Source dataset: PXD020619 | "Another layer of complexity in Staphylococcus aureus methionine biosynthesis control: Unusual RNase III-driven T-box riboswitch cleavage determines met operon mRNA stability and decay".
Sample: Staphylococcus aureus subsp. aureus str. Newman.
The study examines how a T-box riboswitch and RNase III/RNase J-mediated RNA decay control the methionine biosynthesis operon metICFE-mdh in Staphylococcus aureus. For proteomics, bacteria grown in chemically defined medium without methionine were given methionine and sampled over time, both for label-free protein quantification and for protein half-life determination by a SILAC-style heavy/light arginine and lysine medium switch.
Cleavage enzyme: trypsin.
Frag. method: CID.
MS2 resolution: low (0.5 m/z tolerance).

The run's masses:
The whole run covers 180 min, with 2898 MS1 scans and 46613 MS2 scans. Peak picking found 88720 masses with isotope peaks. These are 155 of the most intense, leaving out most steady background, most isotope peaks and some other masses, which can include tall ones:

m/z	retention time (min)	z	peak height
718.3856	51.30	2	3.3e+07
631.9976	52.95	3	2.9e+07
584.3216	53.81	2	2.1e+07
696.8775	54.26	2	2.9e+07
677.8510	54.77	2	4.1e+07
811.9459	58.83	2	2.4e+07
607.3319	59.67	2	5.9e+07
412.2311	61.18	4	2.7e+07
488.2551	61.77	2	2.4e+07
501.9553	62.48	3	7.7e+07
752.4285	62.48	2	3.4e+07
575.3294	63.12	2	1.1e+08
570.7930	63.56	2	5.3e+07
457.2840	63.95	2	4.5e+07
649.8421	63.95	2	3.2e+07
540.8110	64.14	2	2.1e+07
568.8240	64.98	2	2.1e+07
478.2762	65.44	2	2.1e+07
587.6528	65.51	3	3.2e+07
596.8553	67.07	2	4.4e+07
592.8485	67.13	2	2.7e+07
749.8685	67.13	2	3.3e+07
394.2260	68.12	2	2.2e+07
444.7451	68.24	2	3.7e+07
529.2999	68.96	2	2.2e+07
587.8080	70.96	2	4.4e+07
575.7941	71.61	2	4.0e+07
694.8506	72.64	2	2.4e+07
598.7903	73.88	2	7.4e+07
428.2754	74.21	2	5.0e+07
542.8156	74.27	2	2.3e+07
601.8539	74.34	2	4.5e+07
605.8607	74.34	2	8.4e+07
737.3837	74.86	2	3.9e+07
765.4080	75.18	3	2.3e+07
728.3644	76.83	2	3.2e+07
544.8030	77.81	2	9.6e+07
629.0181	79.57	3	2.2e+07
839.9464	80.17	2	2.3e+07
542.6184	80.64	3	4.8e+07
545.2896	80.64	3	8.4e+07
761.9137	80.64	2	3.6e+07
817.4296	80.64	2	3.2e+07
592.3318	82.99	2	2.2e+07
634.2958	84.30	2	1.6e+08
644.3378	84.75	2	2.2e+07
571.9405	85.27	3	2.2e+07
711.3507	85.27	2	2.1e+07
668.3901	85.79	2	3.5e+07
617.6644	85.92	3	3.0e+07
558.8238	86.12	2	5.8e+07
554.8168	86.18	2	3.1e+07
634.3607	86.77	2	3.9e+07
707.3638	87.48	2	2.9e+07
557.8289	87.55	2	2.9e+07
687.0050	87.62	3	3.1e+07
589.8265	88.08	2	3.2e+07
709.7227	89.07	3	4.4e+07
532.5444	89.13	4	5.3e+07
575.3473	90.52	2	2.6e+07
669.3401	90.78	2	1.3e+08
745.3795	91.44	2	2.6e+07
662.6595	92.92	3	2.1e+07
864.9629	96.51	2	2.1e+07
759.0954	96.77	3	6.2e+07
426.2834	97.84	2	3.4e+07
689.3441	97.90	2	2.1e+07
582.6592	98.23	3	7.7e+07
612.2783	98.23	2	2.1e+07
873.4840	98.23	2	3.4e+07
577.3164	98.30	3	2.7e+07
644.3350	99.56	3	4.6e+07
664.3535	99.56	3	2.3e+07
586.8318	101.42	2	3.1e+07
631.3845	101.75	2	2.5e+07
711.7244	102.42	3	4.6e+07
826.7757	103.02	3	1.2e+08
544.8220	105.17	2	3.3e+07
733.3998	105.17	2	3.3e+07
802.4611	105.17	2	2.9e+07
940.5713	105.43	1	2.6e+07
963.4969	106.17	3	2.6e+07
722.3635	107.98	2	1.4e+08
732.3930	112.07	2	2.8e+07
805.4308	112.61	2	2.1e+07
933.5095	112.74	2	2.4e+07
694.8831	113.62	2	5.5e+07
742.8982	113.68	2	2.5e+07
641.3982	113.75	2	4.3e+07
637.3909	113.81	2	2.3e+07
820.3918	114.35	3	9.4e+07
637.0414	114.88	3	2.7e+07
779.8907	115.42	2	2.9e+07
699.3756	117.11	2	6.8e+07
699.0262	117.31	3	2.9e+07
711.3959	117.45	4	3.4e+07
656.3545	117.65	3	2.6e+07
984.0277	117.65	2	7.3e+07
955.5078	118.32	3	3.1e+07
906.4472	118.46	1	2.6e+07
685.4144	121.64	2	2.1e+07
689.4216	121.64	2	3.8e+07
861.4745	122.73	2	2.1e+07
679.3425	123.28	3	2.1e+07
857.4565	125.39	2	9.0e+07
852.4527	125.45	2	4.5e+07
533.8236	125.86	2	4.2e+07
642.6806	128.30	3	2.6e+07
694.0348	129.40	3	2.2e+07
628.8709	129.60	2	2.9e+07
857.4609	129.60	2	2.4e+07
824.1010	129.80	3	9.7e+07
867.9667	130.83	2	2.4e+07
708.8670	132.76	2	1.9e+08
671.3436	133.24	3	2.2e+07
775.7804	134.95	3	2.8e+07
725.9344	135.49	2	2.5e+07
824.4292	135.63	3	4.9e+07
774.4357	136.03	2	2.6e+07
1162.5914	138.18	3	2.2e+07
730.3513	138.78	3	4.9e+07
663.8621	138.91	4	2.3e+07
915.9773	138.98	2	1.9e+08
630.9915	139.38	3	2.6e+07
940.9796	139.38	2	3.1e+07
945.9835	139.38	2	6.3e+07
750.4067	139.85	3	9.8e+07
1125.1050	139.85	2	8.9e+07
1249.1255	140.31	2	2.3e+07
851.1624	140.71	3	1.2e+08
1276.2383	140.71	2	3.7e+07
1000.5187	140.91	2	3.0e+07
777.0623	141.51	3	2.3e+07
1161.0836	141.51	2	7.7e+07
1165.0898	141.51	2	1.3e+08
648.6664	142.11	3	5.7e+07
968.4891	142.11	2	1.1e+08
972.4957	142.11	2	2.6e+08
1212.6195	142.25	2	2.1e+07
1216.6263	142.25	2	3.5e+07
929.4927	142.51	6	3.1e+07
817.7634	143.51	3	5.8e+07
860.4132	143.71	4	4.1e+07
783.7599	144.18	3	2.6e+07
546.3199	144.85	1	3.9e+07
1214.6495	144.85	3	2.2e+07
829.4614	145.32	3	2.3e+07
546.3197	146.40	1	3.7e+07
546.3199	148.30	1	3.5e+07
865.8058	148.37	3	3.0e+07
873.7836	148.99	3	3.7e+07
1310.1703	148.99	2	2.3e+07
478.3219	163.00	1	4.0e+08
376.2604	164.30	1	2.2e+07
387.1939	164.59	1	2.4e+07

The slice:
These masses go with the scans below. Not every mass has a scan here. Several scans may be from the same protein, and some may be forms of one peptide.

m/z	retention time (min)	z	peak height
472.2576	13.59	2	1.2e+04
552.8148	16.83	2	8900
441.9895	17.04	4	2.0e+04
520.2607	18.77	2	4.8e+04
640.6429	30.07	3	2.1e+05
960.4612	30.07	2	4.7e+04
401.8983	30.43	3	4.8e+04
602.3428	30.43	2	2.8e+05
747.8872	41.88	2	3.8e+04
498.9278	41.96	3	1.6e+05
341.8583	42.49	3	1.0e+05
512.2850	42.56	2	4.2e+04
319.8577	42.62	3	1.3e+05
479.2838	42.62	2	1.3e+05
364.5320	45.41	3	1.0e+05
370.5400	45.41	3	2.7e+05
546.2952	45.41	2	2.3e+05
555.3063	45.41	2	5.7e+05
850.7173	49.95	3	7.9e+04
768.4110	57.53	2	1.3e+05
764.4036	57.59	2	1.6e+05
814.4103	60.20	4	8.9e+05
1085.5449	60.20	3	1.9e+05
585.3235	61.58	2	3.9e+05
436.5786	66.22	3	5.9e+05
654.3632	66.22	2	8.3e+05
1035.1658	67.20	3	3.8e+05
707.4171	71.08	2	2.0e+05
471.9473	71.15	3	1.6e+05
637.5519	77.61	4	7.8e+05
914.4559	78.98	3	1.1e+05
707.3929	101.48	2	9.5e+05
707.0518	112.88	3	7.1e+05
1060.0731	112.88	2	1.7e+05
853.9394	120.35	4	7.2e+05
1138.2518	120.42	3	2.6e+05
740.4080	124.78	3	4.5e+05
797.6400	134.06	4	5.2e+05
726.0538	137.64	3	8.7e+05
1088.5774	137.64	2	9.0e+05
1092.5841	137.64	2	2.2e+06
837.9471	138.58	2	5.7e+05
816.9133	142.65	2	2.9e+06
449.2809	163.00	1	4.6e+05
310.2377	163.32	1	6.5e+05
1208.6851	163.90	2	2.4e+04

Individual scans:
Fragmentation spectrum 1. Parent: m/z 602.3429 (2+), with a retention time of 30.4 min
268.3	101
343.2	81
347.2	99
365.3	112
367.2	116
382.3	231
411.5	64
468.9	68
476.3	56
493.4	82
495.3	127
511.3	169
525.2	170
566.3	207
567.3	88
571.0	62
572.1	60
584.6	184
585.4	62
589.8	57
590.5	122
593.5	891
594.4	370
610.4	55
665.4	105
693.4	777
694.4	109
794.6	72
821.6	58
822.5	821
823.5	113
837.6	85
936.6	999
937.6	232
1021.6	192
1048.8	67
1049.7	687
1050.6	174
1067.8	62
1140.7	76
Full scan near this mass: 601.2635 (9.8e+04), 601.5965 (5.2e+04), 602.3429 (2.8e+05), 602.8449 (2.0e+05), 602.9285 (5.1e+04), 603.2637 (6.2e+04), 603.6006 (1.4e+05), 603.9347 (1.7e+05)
Call: R[Label:13C(6)15N(4)]AEQVVENIK[Label:13C(6)15N(2)]
ID confidence: confident, 99%
Other candidates: none found
Protein: Aldo/keto reductase family protein (NWMN_0572, A0A0H3KB88)
Ion assignments: 268.3 y2 | 365.3 y3-17 | 367.2 b3 | 382.3 y3 | 468.9 b8^2 | 493.4 y4-18 | 495.3 b4 | 511.3 y4 | 593.5 parent-18^2 | 610.4 y5 | 693.4 b6 | 694.4 b6 isotope | 794.6 a7 | 822.5 b7 | 823.5 b7 isotope | 837.6 y7 | 936.6 b8 | 937.6 b8 isotope | 1021.6 a9 | 1049.7 b9 | 1050.6 b9 isotope

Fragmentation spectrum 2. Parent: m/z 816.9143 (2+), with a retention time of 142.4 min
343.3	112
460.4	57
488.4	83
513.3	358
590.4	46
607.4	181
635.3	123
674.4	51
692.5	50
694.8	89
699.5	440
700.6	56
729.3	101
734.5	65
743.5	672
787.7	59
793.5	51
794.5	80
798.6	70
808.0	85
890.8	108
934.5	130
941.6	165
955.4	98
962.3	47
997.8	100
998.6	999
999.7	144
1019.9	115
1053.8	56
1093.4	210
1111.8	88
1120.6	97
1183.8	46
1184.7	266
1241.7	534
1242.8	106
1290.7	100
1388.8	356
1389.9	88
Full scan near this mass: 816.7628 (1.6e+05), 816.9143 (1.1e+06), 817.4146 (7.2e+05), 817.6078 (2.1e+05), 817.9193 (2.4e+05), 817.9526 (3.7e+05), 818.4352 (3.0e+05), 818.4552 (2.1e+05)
Call: FPFGWGELWGIASR[Label:13C(6)15N(4)]
ID confidence: confident, 99%
Other candidates: none found
Protein: Glycine--tRNA ligase (glyQS, A6QHA8)
Ion assignments: 343.3 y3 | 513.3 y5 | 607.4 a5 | 635.3 b5 | 674.4 b6-18 | 692.5 b6 | 694.8 y12^2 | 699.5 y6 | 700.6 y6 isotope | 734.5 y13-18^2 | 743.5 y13^2 | 793.5 a7 | 794.5 y7-18 | 808.0 parent-18^2 | 934.5 b8 | 941.6 y8 | 998.6 y9 | 999.7 y9 isotope | 1120.6 b9 | 1184.7 y10 | 1241.7 y11 | 1242.8 y11 isotope | 1290.7 b11 | 1388.8 y12 | 1389.9 y12 isotope

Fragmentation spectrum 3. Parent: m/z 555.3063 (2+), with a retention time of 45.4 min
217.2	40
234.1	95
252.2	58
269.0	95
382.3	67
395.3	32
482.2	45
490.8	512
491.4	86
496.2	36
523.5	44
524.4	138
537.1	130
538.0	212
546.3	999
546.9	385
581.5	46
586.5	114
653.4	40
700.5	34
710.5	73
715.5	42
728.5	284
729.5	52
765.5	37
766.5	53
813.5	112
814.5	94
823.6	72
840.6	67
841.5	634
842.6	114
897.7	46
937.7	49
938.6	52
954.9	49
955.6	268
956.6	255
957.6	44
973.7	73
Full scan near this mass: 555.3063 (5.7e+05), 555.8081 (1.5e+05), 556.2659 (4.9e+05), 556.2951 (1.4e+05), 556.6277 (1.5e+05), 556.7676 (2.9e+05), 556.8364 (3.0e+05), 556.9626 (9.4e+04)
Call: ER[Label:13C(6)15N(4)]VEGFLNK[Label:13C(6)15N(2)]
ID confidence: confident, 99%
Other candidates: none found
Protein: Uncharacterized protein (NWMN_1631, A0A0H3KH29)
Ion assignments: 252.2 y2-17 | 382.3 y3 | 395.3 b3 | 490.8 y8^2 | 524.4 b4 | 546.3 parent-18^2 | 581.5 b5 | 586.5 y5 | 700.5 a6 | 710.5 b6-18 | 715.5 y6 | 728.5 b6 | 729.5 b6 isotope | 813.5 a7 | 814.5 y7 | 823.6 b7-18 | 841.5 b7 | 842.6 b7 isotope | 938.6 b8-17 | 955.6 b8

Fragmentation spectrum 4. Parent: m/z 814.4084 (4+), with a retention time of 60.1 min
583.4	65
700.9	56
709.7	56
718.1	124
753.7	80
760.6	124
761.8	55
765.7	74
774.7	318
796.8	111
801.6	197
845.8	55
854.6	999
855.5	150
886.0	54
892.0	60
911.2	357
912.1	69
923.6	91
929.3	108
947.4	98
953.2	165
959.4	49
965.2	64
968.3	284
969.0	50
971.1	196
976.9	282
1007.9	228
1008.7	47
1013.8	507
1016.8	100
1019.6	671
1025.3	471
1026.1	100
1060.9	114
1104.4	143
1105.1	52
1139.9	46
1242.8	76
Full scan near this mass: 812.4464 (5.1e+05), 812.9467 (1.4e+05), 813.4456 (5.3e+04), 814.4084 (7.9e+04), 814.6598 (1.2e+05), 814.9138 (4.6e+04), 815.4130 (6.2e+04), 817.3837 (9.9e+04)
Call: AQQAAIK[Label:13C(6)15N(2)]EEASANNLSDTSQEAQEIQEAK[Label:13C(6)15N(2)]K[Label:13C(6)15N(2)]
ID confidence: confident, 99%
Other candidates: none found
Protein: Uncharacterized protein (NWMN_1631, A0A0H3KH29)
Ion assignments: 583.4 b6 | 718.1 b14^2 | 753.7 y13^2 | 774.7 b15^2 | 854.6 y15^2 | 911.2 y16^2 | 929.3 y25^3 | 968.3 y17^2 | 976.9 y27^3 | 1019.6 y28^3 | 1025.3 y18^2 | 1060.9 y19^2 or y9 | 1104.4 y20^2 | 1139.9 y21^2

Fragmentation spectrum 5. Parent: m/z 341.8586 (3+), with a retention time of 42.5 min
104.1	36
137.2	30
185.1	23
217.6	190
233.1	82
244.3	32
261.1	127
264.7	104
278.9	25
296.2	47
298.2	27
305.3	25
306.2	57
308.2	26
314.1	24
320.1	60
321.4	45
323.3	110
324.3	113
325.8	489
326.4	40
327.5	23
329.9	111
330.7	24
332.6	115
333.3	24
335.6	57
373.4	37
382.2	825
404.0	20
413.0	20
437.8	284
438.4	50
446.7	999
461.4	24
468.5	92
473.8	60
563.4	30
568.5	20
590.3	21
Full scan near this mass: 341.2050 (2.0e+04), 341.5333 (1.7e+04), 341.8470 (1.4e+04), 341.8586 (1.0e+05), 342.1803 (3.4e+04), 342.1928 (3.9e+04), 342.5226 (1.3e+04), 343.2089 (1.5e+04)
Call: MELSEIK[Label:13C(6)15N(2)]R[Label:13C(6)15N(4)]
ID confidence: confident, 99%
Other candidates: none found
Protein: Peptide chain release factor 2 (prfB, Q99VM1)
Ion assignments: 185.1 y1 | 217.6 y5^3 or y3^2 | 233.1 a2 | 261.1 b2 | 321.4 y2 | 325.8 y5^2 | 382.2 y6^2 | 437.8 y7-18^2 | 446.7 y7^2 | 461.4 b4 | 563.4 y4 | 590.3 b5

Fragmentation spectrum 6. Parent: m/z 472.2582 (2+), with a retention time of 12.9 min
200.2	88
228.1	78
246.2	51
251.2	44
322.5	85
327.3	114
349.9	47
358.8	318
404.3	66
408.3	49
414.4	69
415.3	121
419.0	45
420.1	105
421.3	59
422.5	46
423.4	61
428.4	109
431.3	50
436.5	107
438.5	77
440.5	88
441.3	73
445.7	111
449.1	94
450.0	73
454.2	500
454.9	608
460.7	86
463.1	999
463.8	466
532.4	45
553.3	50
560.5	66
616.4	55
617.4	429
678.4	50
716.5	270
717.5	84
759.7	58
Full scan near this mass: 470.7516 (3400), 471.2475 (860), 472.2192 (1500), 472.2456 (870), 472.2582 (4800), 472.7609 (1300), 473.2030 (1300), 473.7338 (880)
Call: NLVGHTHR[Label:13C(6)15N(4)]
ID confidence: confident, 99%
Other candidates: none found
Protein: Peptidase M20 domain-containing protein 2 (NWMN_2037, A0A0H3KI11)
Ion assignments: 200.2 a2 | 228.1 b2 | 327.3 b3 | 358.8 y6^2 | 415.3 y7^2 | 423.4 y3 | 463.1 parent-18^2 | 560.5 y4 | 617.4 y5 | 716.5 y6 | 717.5 y6 isotope

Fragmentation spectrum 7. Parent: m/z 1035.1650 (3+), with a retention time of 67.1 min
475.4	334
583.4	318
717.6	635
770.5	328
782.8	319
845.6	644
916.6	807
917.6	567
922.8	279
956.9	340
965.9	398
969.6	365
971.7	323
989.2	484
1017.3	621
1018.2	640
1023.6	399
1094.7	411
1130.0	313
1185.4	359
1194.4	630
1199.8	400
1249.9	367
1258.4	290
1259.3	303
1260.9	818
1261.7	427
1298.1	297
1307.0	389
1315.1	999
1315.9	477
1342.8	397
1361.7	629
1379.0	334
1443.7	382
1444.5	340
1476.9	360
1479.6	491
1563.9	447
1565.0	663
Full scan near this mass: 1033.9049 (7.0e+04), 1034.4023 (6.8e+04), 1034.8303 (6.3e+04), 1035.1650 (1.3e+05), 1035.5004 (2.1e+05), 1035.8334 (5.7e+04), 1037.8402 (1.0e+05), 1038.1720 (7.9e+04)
Call: AQQAAIKEEASAN[Deamidated]NLSDTSQEAQEIQEAK
ID confidence: possible, 40%
Other candidates: AQQAAIKEEASANN[Deamidated]LSDTSQEAQEIQEAK (unlikely, 25%); AQQAAIKEEASANNLSDTSQ[Deamidated]EAQEIQEAK (unlikely, 5%); none of these (unlikely, 30%)
Protein: Uncharacterized protein (NWMN_1631, A0A0H3KH29), if the peptide is right
Ion assignments under the best match: 475.4 y4 | 583.4 b6 | 717.6 y6 | 782.8 y14^2 | 845.6 y7 | 916.6 y8 | 917.6 y8 isotope | 922.8 b18^2 | 965.9 b19^2 | 969.6 b9 | 989.2 y18^2 | 1094.7 b21^2 | 1130.0 b22^2 | 1194.4 b23^2 | 1258.4 b24^2 | 1260.9 y11 | 1261.7 y11 isotope | 1315.1 b25^2 | 1361.7 y12 | 1443.7 b27^2 | 1476.9 y13 | 1479.6 b28^2 | 1563.9 y14

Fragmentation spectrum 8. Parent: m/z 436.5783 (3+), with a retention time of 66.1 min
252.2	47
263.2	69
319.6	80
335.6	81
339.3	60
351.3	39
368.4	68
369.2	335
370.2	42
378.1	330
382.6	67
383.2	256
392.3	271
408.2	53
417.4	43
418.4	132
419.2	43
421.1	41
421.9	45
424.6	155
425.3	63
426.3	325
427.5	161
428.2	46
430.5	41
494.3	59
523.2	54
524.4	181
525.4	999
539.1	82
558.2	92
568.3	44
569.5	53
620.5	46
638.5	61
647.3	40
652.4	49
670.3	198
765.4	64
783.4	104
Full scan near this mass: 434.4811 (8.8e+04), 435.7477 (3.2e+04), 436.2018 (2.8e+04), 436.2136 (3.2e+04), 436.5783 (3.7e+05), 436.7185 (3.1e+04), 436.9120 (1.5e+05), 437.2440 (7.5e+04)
Call: AK[Label:13C(6)15N(2)]DMDTIVSLAK[Label:13C(6)15N(2)]
ID confidence: confident, 99%
Other candidates: none found
Protein: Glycine--tRNA ligase (glyQS, A6QHA8)
Ion assignments: 335.6 b6^2 | 339.3 y3 | 383.2 b7-18^2 | 392.3 b7^2 | 426.3 y4 | 525.4 y5 | 620.5 y6-18 | 638.5 y6 | 670.3 b6 | 765.4 b7-18 | 783.4 b7

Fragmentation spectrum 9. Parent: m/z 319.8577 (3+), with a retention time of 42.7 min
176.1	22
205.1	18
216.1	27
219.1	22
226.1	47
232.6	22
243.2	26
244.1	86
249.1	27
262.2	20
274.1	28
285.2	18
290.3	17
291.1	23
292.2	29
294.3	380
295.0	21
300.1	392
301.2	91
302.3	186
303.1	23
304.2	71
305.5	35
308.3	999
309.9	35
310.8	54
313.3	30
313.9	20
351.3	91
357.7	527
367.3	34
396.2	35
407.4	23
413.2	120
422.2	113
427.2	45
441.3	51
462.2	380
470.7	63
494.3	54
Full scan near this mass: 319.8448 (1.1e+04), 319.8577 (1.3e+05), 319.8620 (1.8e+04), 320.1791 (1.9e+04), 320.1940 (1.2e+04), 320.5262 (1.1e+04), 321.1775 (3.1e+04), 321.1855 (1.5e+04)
Call: NELHIPVK[Label:13C(6)15N(2)]
ID confidence: probable, 95%
Other candidates: none found
Protein: Signal recognition particle receptor FtsY (ftsY, A0A0H3KG31)
Ion assignments: 244.1 b2 | 351.3 y3 | 357.7 y6^2 | 422.2 y7^2 | 494.3 b4

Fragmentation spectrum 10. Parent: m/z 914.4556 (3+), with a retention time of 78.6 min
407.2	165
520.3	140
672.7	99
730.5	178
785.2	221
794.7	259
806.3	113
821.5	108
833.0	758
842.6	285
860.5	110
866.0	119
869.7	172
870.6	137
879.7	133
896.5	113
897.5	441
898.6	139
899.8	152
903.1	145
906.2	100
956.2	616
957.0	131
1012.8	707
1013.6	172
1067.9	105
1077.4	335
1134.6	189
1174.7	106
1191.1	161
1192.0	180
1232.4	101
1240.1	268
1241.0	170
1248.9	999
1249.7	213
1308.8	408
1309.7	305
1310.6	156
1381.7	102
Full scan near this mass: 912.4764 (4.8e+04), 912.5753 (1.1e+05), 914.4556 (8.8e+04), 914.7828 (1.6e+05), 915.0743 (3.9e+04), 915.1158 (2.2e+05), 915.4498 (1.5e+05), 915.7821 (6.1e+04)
Call: NDTFESIK[Label:13C(6)15N(2)]NPYNK[Label:13C(6)15N(2)]PFVIDGEFDK[Label:13C(6)15N(2)]
ID confidence: probable, 90%
Other candidates: none found
Protein: Transketolase (LB359_17395, A0AAW4YCZ9)
Ion assignments: 794.7 y13^2 | 833.0 b14^2 | 897.5 b15-18^2 | 899.8 y15^2 | 956.2 b16^2 | 1012.8 b17^2 | 1067.9 y18^2 | 1077.4 y9 | 1174.7 y10

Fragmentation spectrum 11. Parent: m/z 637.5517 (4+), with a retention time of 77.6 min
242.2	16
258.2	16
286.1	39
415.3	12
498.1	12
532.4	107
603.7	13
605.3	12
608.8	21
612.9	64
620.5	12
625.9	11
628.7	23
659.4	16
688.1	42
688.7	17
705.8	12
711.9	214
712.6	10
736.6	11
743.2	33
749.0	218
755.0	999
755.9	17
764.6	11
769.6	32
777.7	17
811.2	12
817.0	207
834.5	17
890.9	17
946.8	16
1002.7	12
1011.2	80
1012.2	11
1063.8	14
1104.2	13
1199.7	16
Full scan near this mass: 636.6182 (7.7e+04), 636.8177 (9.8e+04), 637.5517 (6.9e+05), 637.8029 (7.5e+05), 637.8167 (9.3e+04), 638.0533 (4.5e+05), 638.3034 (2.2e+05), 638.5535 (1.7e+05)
Call: VWEASGHLNNFNDPMIDNK[Label:13C(6)15N(2)]DSK[Label:13C(6)15N(2)]
ID confidence: confident, 99%
Other candidates: none found
Protein: Glycine--tRNA ligase (glyQS, A6QHA8)
Ion assignments: 286.1 b2 | 532.4 y9^2 | 628.7 b11^2 | 688.1 y18^3 | 743.2 b13^2 | 749.0 y20-18^3 | 755.0 y20^3 | 769.6 b20^3 | 817.0 y21^3

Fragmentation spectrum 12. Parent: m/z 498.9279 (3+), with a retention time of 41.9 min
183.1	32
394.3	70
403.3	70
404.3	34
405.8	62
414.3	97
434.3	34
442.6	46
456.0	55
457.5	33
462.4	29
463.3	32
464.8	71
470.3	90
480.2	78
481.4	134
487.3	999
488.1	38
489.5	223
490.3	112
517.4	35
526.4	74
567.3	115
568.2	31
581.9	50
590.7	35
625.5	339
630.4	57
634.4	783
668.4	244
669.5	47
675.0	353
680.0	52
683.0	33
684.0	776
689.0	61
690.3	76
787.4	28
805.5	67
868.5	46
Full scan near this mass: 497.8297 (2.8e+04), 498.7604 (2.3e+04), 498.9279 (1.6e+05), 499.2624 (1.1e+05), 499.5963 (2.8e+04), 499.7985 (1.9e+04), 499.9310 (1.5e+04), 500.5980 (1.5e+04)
Call: KVSEFVHTYTQR
ID confidence: confident, 99%
Other candidates: none found
Protein: Uroporphyrinogen decarboxylase (hemE, A6QI15)
Ion assignments: 403.3 y6^2 | 414.3 b7^2 | 464.8 b8^2 | 526.4 y8^2 | 567.3 y4 | 568.2 y4 isotope | 590.7 y9^2 | 625.5 y10-18^2 | 634.4 y10^2 | 668.4 y5 | 669.5 y5 isotope | 675.0 y11-18^2 | 684.0 y11^2 | 690.3 b6 | 805.5 y6

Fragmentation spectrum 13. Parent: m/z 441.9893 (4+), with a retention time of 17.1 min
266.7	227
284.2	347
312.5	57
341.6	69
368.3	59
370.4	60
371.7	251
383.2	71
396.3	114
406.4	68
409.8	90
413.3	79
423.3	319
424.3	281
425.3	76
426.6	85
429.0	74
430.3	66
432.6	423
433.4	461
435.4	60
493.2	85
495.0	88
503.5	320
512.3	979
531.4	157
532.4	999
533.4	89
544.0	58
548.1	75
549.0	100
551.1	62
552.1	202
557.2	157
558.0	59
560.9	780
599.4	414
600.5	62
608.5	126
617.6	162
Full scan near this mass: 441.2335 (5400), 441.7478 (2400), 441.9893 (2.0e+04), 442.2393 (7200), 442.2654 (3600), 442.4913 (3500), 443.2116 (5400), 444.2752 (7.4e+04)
Call: NK[Label:13C(6)15N(2)]HTYQNEPLPNR[Label:13C(6)15N(4)]K[Label:13C(6)15N(2)]
ID confidence: confident, 99%
Other candidates: none found
Protein: Uncharacterized protein (NWMN_1631, A0A0H3KH29)
Ion assignments: 266.7 y4^2 | 435.4 y3 | 493.2 y8^2 | 512.3 b8^2 | 532.4 y4 | 533.4 y4 isotope | 557.2 y9^2 | 560.9 b9^2 | 608.5 b10-18^2 | 617.6 b10^2

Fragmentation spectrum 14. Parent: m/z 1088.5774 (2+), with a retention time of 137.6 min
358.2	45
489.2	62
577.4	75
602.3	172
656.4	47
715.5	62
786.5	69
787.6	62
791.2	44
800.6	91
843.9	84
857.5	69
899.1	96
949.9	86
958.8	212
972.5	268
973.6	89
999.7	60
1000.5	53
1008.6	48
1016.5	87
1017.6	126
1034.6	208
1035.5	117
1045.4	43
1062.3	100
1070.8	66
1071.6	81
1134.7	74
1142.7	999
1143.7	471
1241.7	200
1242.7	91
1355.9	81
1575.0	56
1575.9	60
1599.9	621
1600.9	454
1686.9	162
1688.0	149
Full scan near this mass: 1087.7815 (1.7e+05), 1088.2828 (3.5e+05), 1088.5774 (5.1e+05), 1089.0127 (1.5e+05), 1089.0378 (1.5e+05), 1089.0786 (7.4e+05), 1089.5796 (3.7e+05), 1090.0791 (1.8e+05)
Call: FITQSPFNVGIDAAILMNPK
ID confidence: confident, 99%
Other candidates: none found
Protein: Glycine--tRNA ligase (glyQS, A6QHA8)
Ion assignments: 358.2 y3 | 489.2 y4 | 577.4 b5 | 602.3 y5 | 656.4 b6-18 | 715.5 y6 | 786.5 y7 | 800.6 y15^2 | 843.9 y16^2 | 857.5 y8 | 899.1 y17-18^2 | 958.8 y18^2 | 972.5 y9 | 973.6 y9 isotope | 1016.5 b9-18 | 1017.6 b9-17 | 1034.6 b9 | 1035.5 b9 isotope | 1142.7 y11 | 1143.7 y11 isotope | 1241.7 y12 | 1242.7 y12 isotope | 1355.9 y13 | 1575.0 b15 | 1575.9 b15 isotope | 1599.9 y15 | 1600.9 y15 isotope | 1686.9 y16 | 1688.0 b16

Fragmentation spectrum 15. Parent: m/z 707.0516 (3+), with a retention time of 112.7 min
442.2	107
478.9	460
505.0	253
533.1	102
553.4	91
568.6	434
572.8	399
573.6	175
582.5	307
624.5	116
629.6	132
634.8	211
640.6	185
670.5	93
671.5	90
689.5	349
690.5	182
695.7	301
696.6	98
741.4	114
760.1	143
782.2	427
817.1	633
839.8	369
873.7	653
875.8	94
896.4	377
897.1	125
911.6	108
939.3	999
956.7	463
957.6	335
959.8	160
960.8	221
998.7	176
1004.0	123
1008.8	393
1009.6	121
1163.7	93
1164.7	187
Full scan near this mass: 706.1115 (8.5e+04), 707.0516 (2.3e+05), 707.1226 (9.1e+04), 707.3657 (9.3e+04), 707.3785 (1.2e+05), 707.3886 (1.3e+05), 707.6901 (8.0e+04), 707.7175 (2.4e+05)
Call: LSQIDPER[Label:13C(6)15N(4)]DVPYVLDTIK[Label:13C(6)15N(2)]
ID confidence: probable, 90%
Other candidates: none found
Protein: Uroporphyrinogen decarboxylase (hemE, A6QI15)
Ion assignments: 442.2 b4 | 478.9 y8^2 | 533.1 b9^2 | 573.6 b10-18^2 | 582.5 b10^2 | 640.6 y16^3 | 782.2 y13^2 | 839.8 y14^2 | 875.8 b15^2 | 896.4 y15^2 | 956.7 y8 | 957.6 y8 isotope | 1163.7 b10

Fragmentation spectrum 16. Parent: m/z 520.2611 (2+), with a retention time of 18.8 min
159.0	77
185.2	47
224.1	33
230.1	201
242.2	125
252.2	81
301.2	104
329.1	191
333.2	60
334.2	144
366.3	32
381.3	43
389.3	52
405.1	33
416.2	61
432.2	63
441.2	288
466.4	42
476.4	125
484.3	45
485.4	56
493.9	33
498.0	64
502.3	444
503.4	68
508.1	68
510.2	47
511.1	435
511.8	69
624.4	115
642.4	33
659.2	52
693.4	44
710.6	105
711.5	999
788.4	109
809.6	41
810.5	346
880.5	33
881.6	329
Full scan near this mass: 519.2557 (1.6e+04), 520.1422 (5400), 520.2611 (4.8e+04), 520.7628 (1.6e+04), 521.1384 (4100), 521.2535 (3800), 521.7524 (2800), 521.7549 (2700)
Call: SAAVSNEEPK[Label:13C(6)15N(2)]
ID confidence: confident, 99%
Other candidates: none found
Protein: Uncharacterized protein (NWMN_1631, A0A0H3KH29)
Ion assignments: 159.0 b2 | 230.1 b3 | 252.2 y2 | 301.2 a4 | 329.1 b4 | 381.3 y3 | 416.2 b5 | 441.2 y8^2 | 510.2 y4 | 511.1 parent-18^2 | 624.4 y5 | 642.4 b7-17 | 659.2 b7 | 693.4 y6-18 | 711.5 y6 | 788.4 b8 | 810.5 y7 | 881.6 y8

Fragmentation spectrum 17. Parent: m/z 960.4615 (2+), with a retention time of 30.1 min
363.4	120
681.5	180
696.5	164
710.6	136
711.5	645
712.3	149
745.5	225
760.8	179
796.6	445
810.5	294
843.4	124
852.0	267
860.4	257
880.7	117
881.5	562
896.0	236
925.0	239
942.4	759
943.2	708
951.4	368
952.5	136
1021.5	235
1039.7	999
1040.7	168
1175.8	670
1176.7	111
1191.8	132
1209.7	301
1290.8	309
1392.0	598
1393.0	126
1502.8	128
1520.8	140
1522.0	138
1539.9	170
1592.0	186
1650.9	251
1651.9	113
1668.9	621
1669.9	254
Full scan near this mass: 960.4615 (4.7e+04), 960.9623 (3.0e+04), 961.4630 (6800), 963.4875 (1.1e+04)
Compared with scan 16, this peptide measures about 880.40 Da heavier. Shared peaks include scan 16's y6 and y7. Moved by the same mass: scan 16's b4 to 1209.7 (b12 here), b7 to 1539.9 (b15 here), b8 to 1668.9 (b16 here).
Call: EAQAETDK[Label:13C(6)15N(2)]SAAVSNEEPK[Label:13C(6)15N(2)]
ID confidence: confident, 99%
Other candidates: none found
Protein: Uncharacterized protein (NWMN_1631, A0A0H3KH29)
Ion assignments: 363.4 y3-18 | 696.5 y13^2 | 711.5 y6 | 712.3 y6 isotope | 745.5 b7 | 796.6 y15^2 | 810.5 y7 | 881.5 b8 or y8 | 896.0 y17^2 | 951.4 parent-18^2 | 1021.5 b10-18 | 1039.7 y10 | 1040.7 y10 isotope | 1175.8 y11 | 1176.7 y11 isotope | 1191.8 b12-18 | 1209.7 b12 | 1290.8 y12 | 1392.0 y13 | 1393.0 y13 isotope | 1502.8 y14-18 | 1520.8 y14 | 1522.0 y14 isotope | 1539.9 b15 | 1592.0 y15 | 1650.9 b16-18 | 1668.9 b16 | 1669.9 b16 isotope

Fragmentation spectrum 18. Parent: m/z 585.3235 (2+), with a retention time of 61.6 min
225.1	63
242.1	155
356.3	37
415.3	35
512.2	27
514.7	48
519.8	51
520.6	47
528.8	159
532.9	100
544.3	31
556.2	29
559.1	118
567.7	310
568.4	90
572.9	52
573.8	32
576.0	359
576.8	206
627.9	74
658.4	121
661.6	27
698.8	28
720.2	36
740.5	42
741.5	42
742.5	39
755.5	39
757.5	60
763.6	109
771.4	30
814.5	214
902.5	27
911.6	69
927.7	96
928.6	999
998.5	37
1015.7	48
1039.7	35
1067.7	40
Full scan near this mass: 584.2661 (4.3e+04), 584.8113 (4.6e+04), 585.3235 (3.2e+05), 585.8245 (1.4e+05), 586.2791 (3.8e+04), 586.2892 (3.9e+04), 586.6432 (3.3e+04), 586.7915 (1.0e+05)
Call: IQNGVNEFIK[Label:13C(6)15N(2)]
ID confidence: confident, 99%
Other candidates: none found
Protein: Peptidase M20 domain-containing protein 2 (NWMN_2037, A0A0H3KI11)
Ion assignments: 225.1 b2-17 | 242.1 b2 | 356.3 b3 | 415.3 y3 | 512.2 b5 | 528.8 y9^2 | 544.3 y4 | 576.0 parent-18^2 | 658.4 y5 | 740.5 y6-17 | 755.5 b7 | 757.5 y6 | 814.5 y7 | 902.5 b8 | 911.6 y8-17 | 928.6 y8 | 998.5 b9-17 | 1015.7 b9 | 1039.7 y9-17

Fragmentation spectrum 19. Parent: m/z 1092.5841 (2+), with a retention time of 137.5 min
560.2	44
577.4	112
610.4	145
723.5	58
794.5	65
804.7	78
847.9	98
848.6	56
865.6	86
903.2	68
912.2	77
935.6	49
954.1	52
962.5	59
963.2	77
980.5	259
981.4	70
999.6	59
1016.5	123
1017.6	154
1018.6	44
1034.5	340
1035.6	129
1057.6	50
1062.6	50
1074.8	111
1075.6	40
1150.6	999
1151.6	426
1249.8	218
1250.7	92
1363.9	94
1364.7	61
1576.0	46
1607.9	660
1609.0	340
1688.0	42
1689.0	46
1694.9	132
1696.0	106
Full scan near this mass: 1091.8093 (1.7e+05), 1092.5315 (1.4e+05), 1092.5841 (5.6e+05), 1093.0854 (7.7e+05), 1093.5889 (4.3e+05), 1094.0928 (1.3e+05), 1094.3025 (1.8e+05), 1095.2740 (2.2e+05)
Relative to scan 14, the neutral mass is about 8.01 Da heavier. Shared peaks include scan 14's b5, b9 and b16. Shifted by that mass: that scan's y5 to 610.4, y6 to 723.5, y7 to 794.5, y8 to 865.6, y9 to 980.5.
Call: FITQSPFNVGIDAAILMNPK[Label:13C(6)15N(2)]
ID confidence: confident, 99%
Other candidates: none found
Protein: Glycine--tRNA ligase (glyQS, A6QHA8)
Ion assignments: 560.2 b5-17 | 577.4 b5 | 610.4 y5 | 723.5 y6 | 794.5 y7 | 804.7 y15^2 | 847.9 y16^2 | 865.6 y8 | 903.2 y17-18^2 | 912.2 y17^2 | 935.6 b8 | 980.5 y9 | 981.4 y9 isotope | 1016.5 b9-18 | 1017.6 b9-17 | 1018.6 b9-17 isotope | 1034.5 b9 | 1035.6 b9 isotope | 1150.6 y11 | 1151.6 y11 isotope | 1249.8 y12 | 1250.7 y12 isotope | 1363.9 y13 | 1364.7 y13 isotope | 1607.9 y15 | 1609.0 y15 isotope | 1688.0 b16 | 1689.0 b16 isotope | 1694.9 y16 | 1696.0 y16 isotope

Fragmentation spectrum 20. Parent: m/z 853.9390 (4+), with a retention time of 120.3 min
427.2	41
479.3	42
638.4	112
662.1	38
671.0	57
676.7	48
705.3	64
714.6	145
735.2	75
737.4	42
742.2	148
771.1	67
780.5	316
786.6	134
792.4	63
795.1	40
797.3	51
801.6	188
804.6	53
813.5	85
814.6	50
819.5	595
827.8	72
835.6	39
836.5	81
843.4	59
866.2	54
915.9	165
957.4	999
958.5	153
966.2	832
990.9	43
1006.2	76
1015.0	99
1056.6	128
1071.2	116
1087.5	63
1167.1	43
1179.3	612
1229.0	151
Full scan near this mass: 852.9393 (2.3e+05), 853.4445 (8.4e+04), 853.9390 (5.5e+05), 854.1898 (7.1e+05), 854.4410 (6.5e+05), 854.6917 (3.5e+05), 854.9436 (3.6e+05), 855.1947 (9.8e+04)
Call: SATSELSHIVHAPLTGEVTPLSEVPDQVFSEK[Label:13C(6)15N(2)]
ID confidence: probable, 90%
Other candidates: none found
Protein: PTS system glucose-specific EIICBA component (ptsG, A6QDH3)
Ion assignments: 479.3 y8^2 | 714.6 b21^3 | 742.2 y13^2 | 786.6 b23^3 | 801.6 b16^2 | 813.5 b8 | 814.6 b8 isotope | 819.5 b24^3 | 843.4 y7-17 | 866.2 b17^2 | 915.9 b18^2 | 957.4 y8 | 958.5 y8 isotope | 966.2 b19^2 or b28^3 | 1056.6 y9 | 1071.2 b21^2 | 1179.3 b23^2 | 1229.0 b24^2

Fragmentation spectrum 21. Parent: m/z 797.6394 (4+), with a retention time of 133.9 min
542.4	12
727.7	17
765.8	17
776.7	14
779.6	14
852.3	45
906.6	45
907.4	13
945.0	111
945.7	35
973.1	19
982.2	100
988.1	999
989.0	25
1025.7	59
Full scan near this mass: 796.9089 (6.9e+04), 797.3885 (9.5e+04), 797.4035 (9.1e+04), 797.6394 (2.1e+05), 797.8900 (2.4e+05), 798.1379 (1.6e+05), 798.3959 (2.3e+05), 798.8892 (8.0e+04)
Call: LIEDYMQDVK[Label:13C(6)15N(2)]GDENFIADGLSFEQMK[Label:13C(6)15N(2)]K[Label:13C(6)15N(2)]
ID confidence: probable, 90%
Other candidates: none found
Protein: Glycine--tRNA ligase (glyQS, A6QHA8)
Ion assignments: 852.3 y22^3 | 906.6 y23^3 | 982.2 y25-18^3 or y25-17^3 | 988.1 y25^3 | 1025.7 y26^3

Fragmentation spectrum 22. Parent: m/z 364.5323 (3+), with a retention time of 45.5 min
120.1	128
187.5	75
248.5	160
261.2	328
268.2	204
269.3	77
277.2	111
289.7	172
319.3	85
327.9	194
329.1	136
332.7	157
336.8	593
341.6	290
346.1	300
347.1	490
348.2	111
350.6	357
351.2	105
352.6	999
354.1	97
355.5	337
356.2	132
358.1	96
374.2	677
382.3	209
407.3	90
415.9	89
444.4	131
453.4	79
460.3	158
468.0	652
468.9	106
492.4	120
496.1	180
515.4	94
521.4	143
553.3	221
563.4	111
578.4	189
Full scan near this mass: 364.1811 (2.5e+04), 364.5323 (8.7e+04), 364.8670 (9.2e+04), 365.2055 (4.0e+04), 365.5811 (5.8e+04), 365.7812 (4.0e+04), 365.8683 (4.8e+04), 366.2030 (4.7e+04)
Call: ERVEGFLNK
ID confidence: confident, 98%
Other candidates: none found
Protein: Uncharacterized protein (NWMN_1631, A0A0H3KH29)
Ion assignments: 120.1 F immonium | 187.5 y3^2 | 261.2 y2 | 268.2 b2-18 | 289.7 y5^2 | 354.1 y6^2 | 356.2 y3-18 | 374.2 y3 | 521.4 y4 | 578.4 y5

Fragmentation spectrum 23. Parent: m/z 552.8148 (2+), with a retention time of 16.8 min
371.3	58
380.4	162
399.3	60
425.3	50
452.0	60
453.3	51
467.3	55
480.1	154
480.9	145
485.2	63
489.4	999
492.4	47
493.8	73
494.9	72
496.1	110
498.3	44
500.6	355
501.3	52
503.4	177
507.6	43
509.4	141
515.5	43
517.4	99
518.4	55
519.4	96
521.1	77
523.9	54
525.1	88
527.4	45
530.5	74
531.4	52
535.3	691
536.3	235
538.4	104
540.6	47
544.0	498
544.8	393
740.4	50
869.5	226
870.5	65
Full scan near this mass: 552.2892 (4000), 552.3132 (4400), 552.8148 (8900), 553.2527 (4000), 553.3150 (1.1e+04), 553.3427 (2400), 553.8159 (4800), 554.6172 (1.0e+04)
Call: VK[Label:13C(6)15N(2)]EQELSQK[Label:13C(6)15N(2)]
ID confidence: possible, 45%
Other candidates: none of these (possible, 55%)
Protein: Uncharacterized protein (NWMN_1631, A0A0H3KH29), if the peptide is right
Ion assignments: 503.4 y8^2 | 544.0 parent-18^2 | 740.4 y6 | 869.5 y7 | 870.5 y7 isotope

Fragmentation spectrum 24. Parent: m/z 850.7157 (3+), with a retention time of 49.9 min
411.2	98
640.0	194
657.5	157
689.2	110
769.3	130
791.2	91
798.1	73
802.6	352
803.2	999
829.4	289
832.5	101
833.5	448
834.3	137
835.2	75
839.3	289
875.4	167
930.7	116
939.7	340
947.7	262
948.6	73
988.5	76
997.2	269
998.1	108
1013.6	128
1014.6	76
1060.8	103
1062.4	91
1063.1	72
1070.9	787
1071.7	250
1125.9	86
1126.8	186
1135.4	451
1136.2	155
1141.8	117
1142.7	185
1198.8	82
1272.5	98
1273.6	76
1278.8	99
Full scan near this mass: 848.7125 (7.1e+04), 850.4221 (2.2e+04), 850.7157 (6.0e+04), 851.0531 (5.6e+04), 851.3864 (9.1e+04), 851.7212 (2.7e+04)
Call: GSHEFDENQEVHQNNQPEYLK[Label:13C(6)15N(2)]
ID confidence: confident, 99%
Other candidates: none found
Protein: Aldo/keto reductase family protein (NWMN_0572, A0A0H3KB88)
Ion assignments: 411.2 b4 | 640.0 y10^2 | 657.5 y5 | 802.6 b7 | 875.4 y14^2 | 930.7 y15-18^2 | 939.7 y15^2 | 947.7 b16^2 | 997.2 y16^2 | 1013.6 y8 | 1014.6 y8 isotope | 1060.8 b18^2 | 1070.9 y17^2 | 1135.4 y18^2 | 1141.8 y9 | 1198.8 b20^2 | 1272.5 b11 | 1273.6 b11 isotope | 1278.8 y10

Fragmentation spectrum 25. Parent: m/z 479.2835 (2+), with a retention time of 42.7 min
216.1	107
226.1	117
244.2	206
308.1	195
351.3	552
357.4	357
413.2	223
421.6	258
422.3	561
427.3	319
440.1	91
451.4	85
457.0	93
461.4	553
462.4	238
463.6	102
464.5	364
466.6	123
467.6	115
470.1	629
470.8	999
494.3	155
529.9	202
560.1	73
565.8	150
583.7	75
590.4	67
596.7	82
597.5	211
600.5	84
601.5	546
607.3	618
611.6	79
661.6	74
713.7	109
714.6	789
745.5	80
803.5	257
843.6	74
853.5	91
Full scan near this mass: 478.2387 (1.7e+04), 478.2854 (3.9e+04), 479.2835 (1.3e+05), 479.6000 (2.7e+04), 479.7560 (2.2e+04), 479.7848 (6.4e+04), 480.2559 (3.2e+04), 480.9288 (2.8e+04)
The same neutral mass as scan 9, in a different charge state and at about the same time. Shared peaks include that scan's b2, b4, y3 and y7^2.
Call: NELHIPVK[Label:13C(6)15N(2)]
ID confidence: confident, 99%
Other candidates: none found
Protein: Signal recognition particle receptor FtsY (ftsY, A0A0H3KG31)
Ion assignments: 216.1 a2 | 226.1 b2-18 | 244.2 b2 | 351.3 y3 | 357.4 b3 | 422.3 y7^2 | 464.5 y4 | 470.1 parent-18^2 | 494.3 b4 | 590.4 b5-17 | 601.5 y5 | 607.3 b5 | 714.6 y6 | 803.5 b7 | 843.6 y7

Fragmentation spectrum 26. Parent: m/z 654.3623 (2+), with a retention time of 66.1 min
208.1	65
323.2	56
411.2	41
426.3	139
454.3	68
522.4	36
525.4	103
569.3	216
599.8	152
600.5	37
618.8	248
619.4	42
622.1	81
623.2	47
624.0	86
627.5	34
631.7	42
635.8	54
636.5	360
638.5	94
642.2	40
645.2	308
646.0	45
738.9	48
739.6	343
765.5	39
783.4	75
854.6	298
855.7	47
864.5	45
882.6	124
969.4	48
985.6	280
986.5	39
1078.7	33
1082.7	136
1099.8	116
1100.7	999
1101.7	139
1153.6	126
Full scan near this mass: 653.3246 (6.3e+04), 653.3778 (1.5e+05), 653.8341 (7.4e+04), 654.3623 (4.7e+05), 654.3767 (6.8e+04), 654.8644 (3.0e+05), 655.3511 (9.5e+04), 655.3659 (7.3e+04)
The same neutral mass as scan 8, at another charge and at about the same time. Recurring here: scan 8's b7, y4, y5 and y6.
Call: AK[Label:13C(6)15N(2)]DMDTIVSLAK[Label:13C(6)15N(2)]
ID confidence: confident, 99%
Other candidates: none found
Protein: Glycine--tRNA ligase (glyQS, A6QHA8)
Ion assignments: 323.2 b3 | 426.3 y4 | 454.3 b4 | 525.4 y5 | 569.3 b5 | 618.8 y11^2 | 638.5 y6 | 645.2 parent-18^2 | 739.6 y7 | 765.5 b7-18 | 783.4 b7 | 854.6 y8 | 855.7 y8 isotope | 864.5 b8-18 | 882.6 b8 | 969.4 b9 | 985.6 y9 | 986.5 y9 isotope | 1082.7 b10 | 1100.7 y10 | 1101.7 y10 isotope | 1153.6 b11

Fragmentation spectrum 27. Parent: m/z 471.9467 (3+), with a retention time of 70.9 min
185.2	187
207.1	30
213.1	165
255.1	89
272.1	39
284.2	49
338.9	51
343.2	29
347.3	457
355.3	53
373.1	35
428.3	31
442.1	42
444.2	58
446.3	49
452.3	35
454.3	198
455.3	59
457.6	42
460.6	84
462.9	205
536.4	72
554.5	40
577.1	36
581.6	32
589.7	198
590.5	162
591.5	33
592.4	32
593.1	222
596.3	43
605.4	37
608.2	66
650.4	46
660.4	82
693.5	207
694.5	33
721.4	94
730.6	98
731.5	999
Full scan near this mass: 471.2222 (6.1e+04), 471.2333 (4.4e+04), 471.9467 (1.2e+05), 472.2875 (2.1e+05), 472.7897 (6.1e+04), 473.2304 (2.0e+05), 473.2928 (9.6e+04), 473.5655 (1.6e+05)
Call: NDLK[Label:13C(6)15N(2)]EIPQLVTK[Label:13C(6)15N(2)]
ID confidence: confident, 99%
Other candidates: none found
Protein: Uncharacterized protein (NWMN_1631, A0A0H3KH29)
Ion assignments: 213.1 b2-17 | 343.2 b3 | 347.3 y6^2 | 355.3 y3 | 536.4 y9^2 | 593.1 y10^2 | 608.2 b5 | 650.4 y11^2 | 693.5 y6 | 694.5 y6 isotope | 721.4 b6

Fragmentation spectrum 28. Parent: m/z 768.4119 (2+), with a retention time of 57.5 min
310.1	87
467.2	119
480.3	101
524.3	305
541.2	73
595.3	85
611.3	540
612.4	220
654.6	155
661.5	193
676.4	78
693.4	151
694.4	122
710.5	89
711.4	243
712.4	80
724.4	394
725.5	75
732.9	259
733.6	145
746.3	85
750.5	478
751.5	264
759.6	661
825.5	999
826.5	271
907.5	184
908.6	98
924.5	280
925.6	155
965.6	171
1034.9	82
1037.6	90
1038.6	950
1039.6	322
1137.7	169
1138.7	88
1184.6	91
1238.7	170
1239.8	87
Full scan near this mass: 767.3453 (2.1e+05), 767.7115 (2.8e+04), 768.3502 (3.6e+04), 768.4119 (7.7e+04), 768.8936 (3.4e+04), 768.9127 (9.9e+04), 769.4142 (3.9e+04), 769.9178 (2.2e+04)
Call: APETVNVTISGPQSK[Label:13C(6)15N(2)]
ID confidence: confident, 99%
Other candidates: none found
Protein: Uncharacterized protein (NWMN_2063, A0A0H3KE83)
Ion assignments: 467.2 y4 | 480.3 b5-18 | 524.3 y5 | 595.3 b6-17 | 611.3 y6 | 693.4 b7-18 | 711.4 b7 | 712.4 b7 isotope | 724.4 y7 | 725.5 y7 isotope | 732.9 y14^2 | 759.6 parent-18^2 | 825.5 y8 | 826.5 y8 isotope | 907.5 b9-18 or y9-17 | 924.5 y9 | 1038.6 y10 | 1039.6 y10 isotope | 1137.7 y11 | 1138.7 y11 isotope | 1238.7 y12 | 1239.8 y12 isotope

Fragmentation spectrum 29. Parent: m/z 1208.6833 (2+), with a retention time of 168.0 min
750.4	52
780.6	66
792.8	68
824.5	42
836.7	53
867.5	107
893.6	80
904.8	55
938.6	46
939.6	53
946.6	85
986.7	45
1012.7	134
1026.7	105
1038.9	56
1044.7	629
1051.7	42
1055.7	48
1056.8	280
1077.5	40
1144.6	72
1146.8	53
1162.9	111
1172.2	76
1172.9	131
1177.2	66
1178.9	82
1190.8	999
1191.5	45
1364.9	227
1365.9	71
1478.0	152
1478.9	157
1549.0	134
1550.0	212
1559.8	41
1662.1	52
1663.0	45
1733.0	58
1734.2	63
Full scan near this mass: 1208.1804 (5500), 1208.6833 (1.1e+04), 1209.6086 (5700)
Call: no confident match

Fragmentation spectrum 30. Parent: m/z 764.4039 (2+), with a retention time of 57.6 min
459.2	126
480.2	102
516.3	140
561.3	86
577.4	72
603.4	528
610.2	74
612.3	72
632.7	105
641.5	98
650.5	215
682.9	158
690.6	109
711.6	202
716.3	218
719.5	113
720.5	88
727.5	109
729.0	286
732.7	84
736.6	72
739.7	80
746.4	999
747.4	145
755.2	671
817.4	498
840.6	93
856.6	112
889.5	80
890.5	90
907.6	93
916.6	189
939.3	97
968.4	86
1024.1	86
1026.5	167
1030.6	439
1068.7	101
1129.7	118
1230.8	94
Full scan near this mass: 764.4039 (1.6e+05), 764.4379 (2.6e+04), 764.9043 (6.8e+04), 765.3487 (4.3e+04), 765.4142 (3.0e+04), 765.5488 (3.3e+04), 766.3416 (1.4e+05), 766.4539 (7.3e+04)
Relative to scan 28, this peptide measures about 8.02 Da lighter. Recurring here: that scan's b7. Moved by the same mass: scan 28's y4 to 459.2, y5 to 516.3, y6 to 603.4, y7 to 716.3, y8 to 817.4.
Call: APETVNVTISGPQSK
ID confidence: confident, 99%
Other candidates: none found
Protein: Uncharacterized protein (NWMN_2063, A0A0H3KE83)
Ion assignments: 459.2 y4 | 480.2 b5-18 | 516.3 y5 | 603.4 y6 | 612.3 b6 | 711.6 b7 | 716.3 y7 | 729.0 y14^2 | 755.2 parent-18^2 | 817.4 y8 | 907.6 b9-18 | 916.6 y9 | 1030.6 y10 | 1129.7 y11 | 1230.8 y12

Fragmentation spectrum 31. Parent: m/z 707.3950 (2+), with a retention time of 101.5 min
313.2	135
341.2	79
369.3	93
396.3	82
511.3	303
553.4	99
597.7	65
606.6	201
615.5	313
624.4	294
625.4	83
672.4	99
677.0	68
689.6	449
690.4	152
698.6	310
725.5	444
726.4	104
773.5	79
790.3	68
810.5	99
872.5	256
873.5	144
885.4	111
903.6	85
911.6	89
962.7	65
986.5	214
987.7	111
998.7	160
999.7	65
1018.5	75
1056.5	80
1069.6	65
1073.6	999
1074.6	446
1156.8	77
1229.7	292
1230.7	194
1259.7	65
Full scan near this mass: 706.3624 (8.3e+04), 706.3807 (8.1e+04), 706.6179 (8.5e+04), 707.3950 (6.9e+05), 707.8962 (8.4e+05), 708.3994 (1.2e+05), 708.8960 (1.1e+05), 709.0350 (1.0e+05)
Call: AIGVSNFTLDQLK[Label:13C(6)15N(2)]
ID confidence: confident, 99%
Other candidates: none found
Protein: Aldo/keto reductase family protein (NWMN_0572, A0A0H3KB88)
Ion assignments: 313.2 a4 | 341.2 b4 | 396.3 y3 | 511.3 y4 | 615.5 y11^2 | 624.4 y5 | 625.4 y5 isotope | 672.4 b7-17 | 698.6 parent-18^2 | 725.5 y6 | 726.4 y6 isotope | 773.5 b8-17 | 790.3 b8 | 872.5 y7 | 873.5 y7 isotope | 903.6 b9 | 986.5 y8 | 987.7 y8 isotope | 1018.5 b10 | 1056.5 y9-17 | 1073.6 y9 | 1074.6 y9 isotope | 1229.7 y11 | 1230.7 y11 isotope | 1259.7 b12

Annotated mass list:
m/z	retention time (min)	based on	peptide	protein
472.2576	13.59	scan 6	NLVGHTHR[Label:13C(6)15N(4)]	Peptidase M20 domain-containing protein 2 (A0A0H3KI11)
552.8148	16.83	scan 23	VK[Label:13C(6)15N(2)]EQELSQK[Label:13C(6)15N(2)] (only a guess)	Uncharacterized protein (A0A0H3KH29), if the peptide is right
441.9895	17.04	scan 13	NK[Label:13C(6)15N(2)]HTYQNEPLPNR[Label:13C(6)15N(4)]K[Label:13C(6)15N(2)]	Uncharacterized protein (A0A0H3KH29)
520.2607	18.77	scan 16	SAAVSNEEPK[Label:13C(6)15N(2)]	Uncharacterized protein (A0A0H3KH29)
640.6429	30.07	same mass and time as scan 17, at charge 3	EAQAETDK[Label:13C(6)15N(2)]SAAVSNEEPK[Label:13C(6)15N(2)]	Uncharacterized protein (A0A0H3KH29)
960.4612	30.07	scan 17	EAQAETDK[Label:13C(6)15N(2)]SAAVSNEEPK[Label:13C(6)15N(2)]	Uncharacterized protein (A0A0H3KH29)
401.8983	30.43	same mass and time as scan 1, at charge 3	R[Label:13C(6)15N(4)]AEQVVENIK[Label:13C(6)15N(2)]	Aldo/keto reductase family protein (A0A0H3KB88)
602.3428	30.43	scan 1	R[Label:13C(6)15N(4)]AEQVVENIK[Label:13C(6)15N(2)]	Aldo/keto reductase family protein (A0A0H3KB88)
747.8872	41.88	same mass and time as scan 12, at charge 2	KVSEFVHTYTQR	hemE
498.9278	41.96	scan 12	KVSEFVHTYTQR	hemE
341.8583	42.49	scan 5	MELSEIK[Label:13C(6)15N(2)]R[Label:13C(6)15N(4)]	prfB
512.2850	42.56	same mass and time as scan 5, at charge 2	MELSEIK[Label:13C(6)15N(2)]R[Label:13C(6)15N(4)]	prfB
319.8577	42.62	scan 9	NELHIPVK[Label:13C(6)15N(2)]	ftsY
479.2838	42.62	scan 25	NELHIPVK[Label:13C(6)15N(2)]	ftsY
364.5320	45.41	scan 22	ERVEGFLNK	Uncharacterized protein (A0A0H3KH29)
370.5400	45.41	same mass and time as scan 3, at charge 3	ER[Label:13C(6)15N(4)]VEGFLNK[Label:13C(6)15N(2)]	Uncharacterized protein (A0A0H3KH29)
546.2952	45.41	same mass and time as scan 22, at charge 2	ERVEGFLNK	Uncharacterized protein (A0A0H3KH29)
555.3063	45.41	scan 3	ER[Label:13C(6)15N(4)]VEGFLNK[Label:13C(6)15N(2)]	Uncharacterized protein (A0A0H3KH29)
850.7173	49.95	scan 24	GSHEFDENQEVHQNNQPEYLK[Label:13C(6)15N(2)]	Aldo/keto reductase family protein (A0A0H3KB88)
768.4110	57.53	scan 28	APETVNVTISGPQSK[Label:13C(6)15N(2)]	Uncharacterized protein (A0A0H3KE83)
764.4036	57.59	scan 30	APETVNVTISGPQSK	Uncharacterized protein (A0A0H3KE83)
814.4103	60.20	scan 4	AQQAAIK[Label:13C(6)15N(2)]EEASANNLSDTSQEAQEIQEAK[Label:13C(6)15N(2)]K[Label:13C(6)15N(2)]	Uncharacterized protein (A0A0H3KH29)
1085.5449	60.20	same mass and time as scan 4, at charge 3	AQQAAIK[Label:13C(6)15N(2)]EEASANNLSDTSQEAQEIQEAK[Label:13C(6)15N(2)]K[Label:13C(6)15N(2)]	Uncharacterized protein (A0A0H3KH29)
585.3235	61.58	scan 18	IQNGVNEFIK[Label:13C(6)15N(2)]	Peptidase M20 domain-containing protein 2 (A0A0H3KI11)
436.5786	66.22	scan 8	AK[Label:13C(6)15N(2)]DMDTIVSLAK[Label:13C(6)15N(2)]	glyQS
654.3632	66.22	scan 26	AK[Label:13C(6)15N(2)]DMDTIVSLAK[Label:13C(6)15N(2)]	glyQS
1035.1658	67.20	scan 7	AQQAAIKEEASAN[Deamidated]NLSDTSQEAQEIQEAK (only a guess)	Uncharacterized protein (A0A0H3KH29), if the peptide is right
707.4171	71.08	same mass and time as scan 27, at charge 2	NDLK[Label:13C(6)15N(2)]EIPQLVTK[Label:13C(6)15N(2)]	Uncharacterized protein (A0A0H3KH29)
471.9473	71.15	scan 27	NDLK[Label:13C(6)15N(2)]EIPQLVTK[Label:13C(6)15N(2)]	Uncharacterized protein (A0A0H3KH29)
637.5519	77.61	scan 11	VWEASGHLNNFNDPMIDNK[Label:13C(6)15N(2)]DSK[Label:13C(6)15N(2)]	glyQS
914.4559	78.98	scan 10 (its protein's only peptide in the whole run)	NDTFESIK[Label:13C(6)15N(2)]NPYNK[Label:13C(6)15N(2)]PFVIDGEFDK[Label:13C(6)15N(2)]	Transketolase (A0AAW4YCZ9) (rests on one peptide)
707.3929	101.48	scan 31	AIGVSNFTLDQLK[Label:13C(6)15N(2)]	Aldo/keto reductase family protein (A0A0H3KB88)
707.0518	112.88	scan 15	LSQIDPER[Label:13C(6)15N(4)]DVPYVLDTIK[Label:13C(6)15N(2)]	hemE
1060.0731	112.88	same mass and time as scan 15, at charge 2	LSQIDPER[Label:13C(6)15N(4)]DVPYVLDTIK[Label:13C(6)15N(2)]	hemE
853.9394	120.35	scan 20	SATSELSHIVHAPLTGEVTPLSEVPDQVFSEK[Label:13C(6)15N(2)]	ptsG
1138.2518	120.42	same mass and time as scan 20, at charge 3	SATSELSHIVHAPLTGEVTPLSEVPDQVFSEK[Label:13C(6)15N(2)]	ptsG
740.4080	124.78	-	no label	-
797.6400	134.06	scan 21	LIEDYMQDVK[Label:13C(6)15N(2)]GDENFIADGLSFEQMK[Label:13C(6)15N(2)]K[Label:13C(6)15N(2)]	glyQS
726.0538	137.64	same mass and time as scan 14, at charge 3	FITQSPFNVGIDAAILMNPK	glyQS
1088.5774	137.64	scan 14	FITQSPFNVGIDAAILMNPK	glyQS
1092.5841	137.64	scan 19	FITQSPFNVGIDAAILMNPK[Label:13C(6)15N(2)]	glyQS
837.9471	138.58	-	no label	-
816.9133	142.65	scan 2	FPFGWGELWGIASR[Label:13C(6)15N(4)]	glyQS
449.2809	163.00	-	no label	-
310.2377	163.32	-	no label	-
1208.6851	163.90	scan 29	no label	-

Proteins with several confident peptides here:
- Scans 1, 24 and 31: 3 peptides of Aldo/keto reductase family protein (NWMN_0572, A0A0H3KB88). These scans cover residues 86-106, 153-165 and 281-290 of its 312 residues.
- Scans 2, 8, 11, 14, 19, 21 and 26: 5 peptides of Glycine--tRNA ligase (glyQS, A6QHA8). These scans cover residues 2-13, 53-94, 102-128 and 284-297 of its 463 residues.
- Scans 3, 4, 13, 16, 17, 22 and 27: 6 peptides of Uncharacterized protein (NWMN_1631, A0A0H3KH29). These scans cover residues 13-26, 84-92, 155-202 and 355-366 of its 505 residues. Scans 7 and 23 may belong here too.
- Scans 6 and 18: 2 peptides of Peptidase M20 domain-containing protein 2 (NWMN_2037, A0A0H3KI11). These scans cover residues 277-286 and 337-344 of its 394 residues.
- Scans 12 and 15: 2 peptides of Uroporphyrinogen decarboxylase (hemE, A6QI15). These scans cover residues 111-128 and 334-345 of its 345 residues.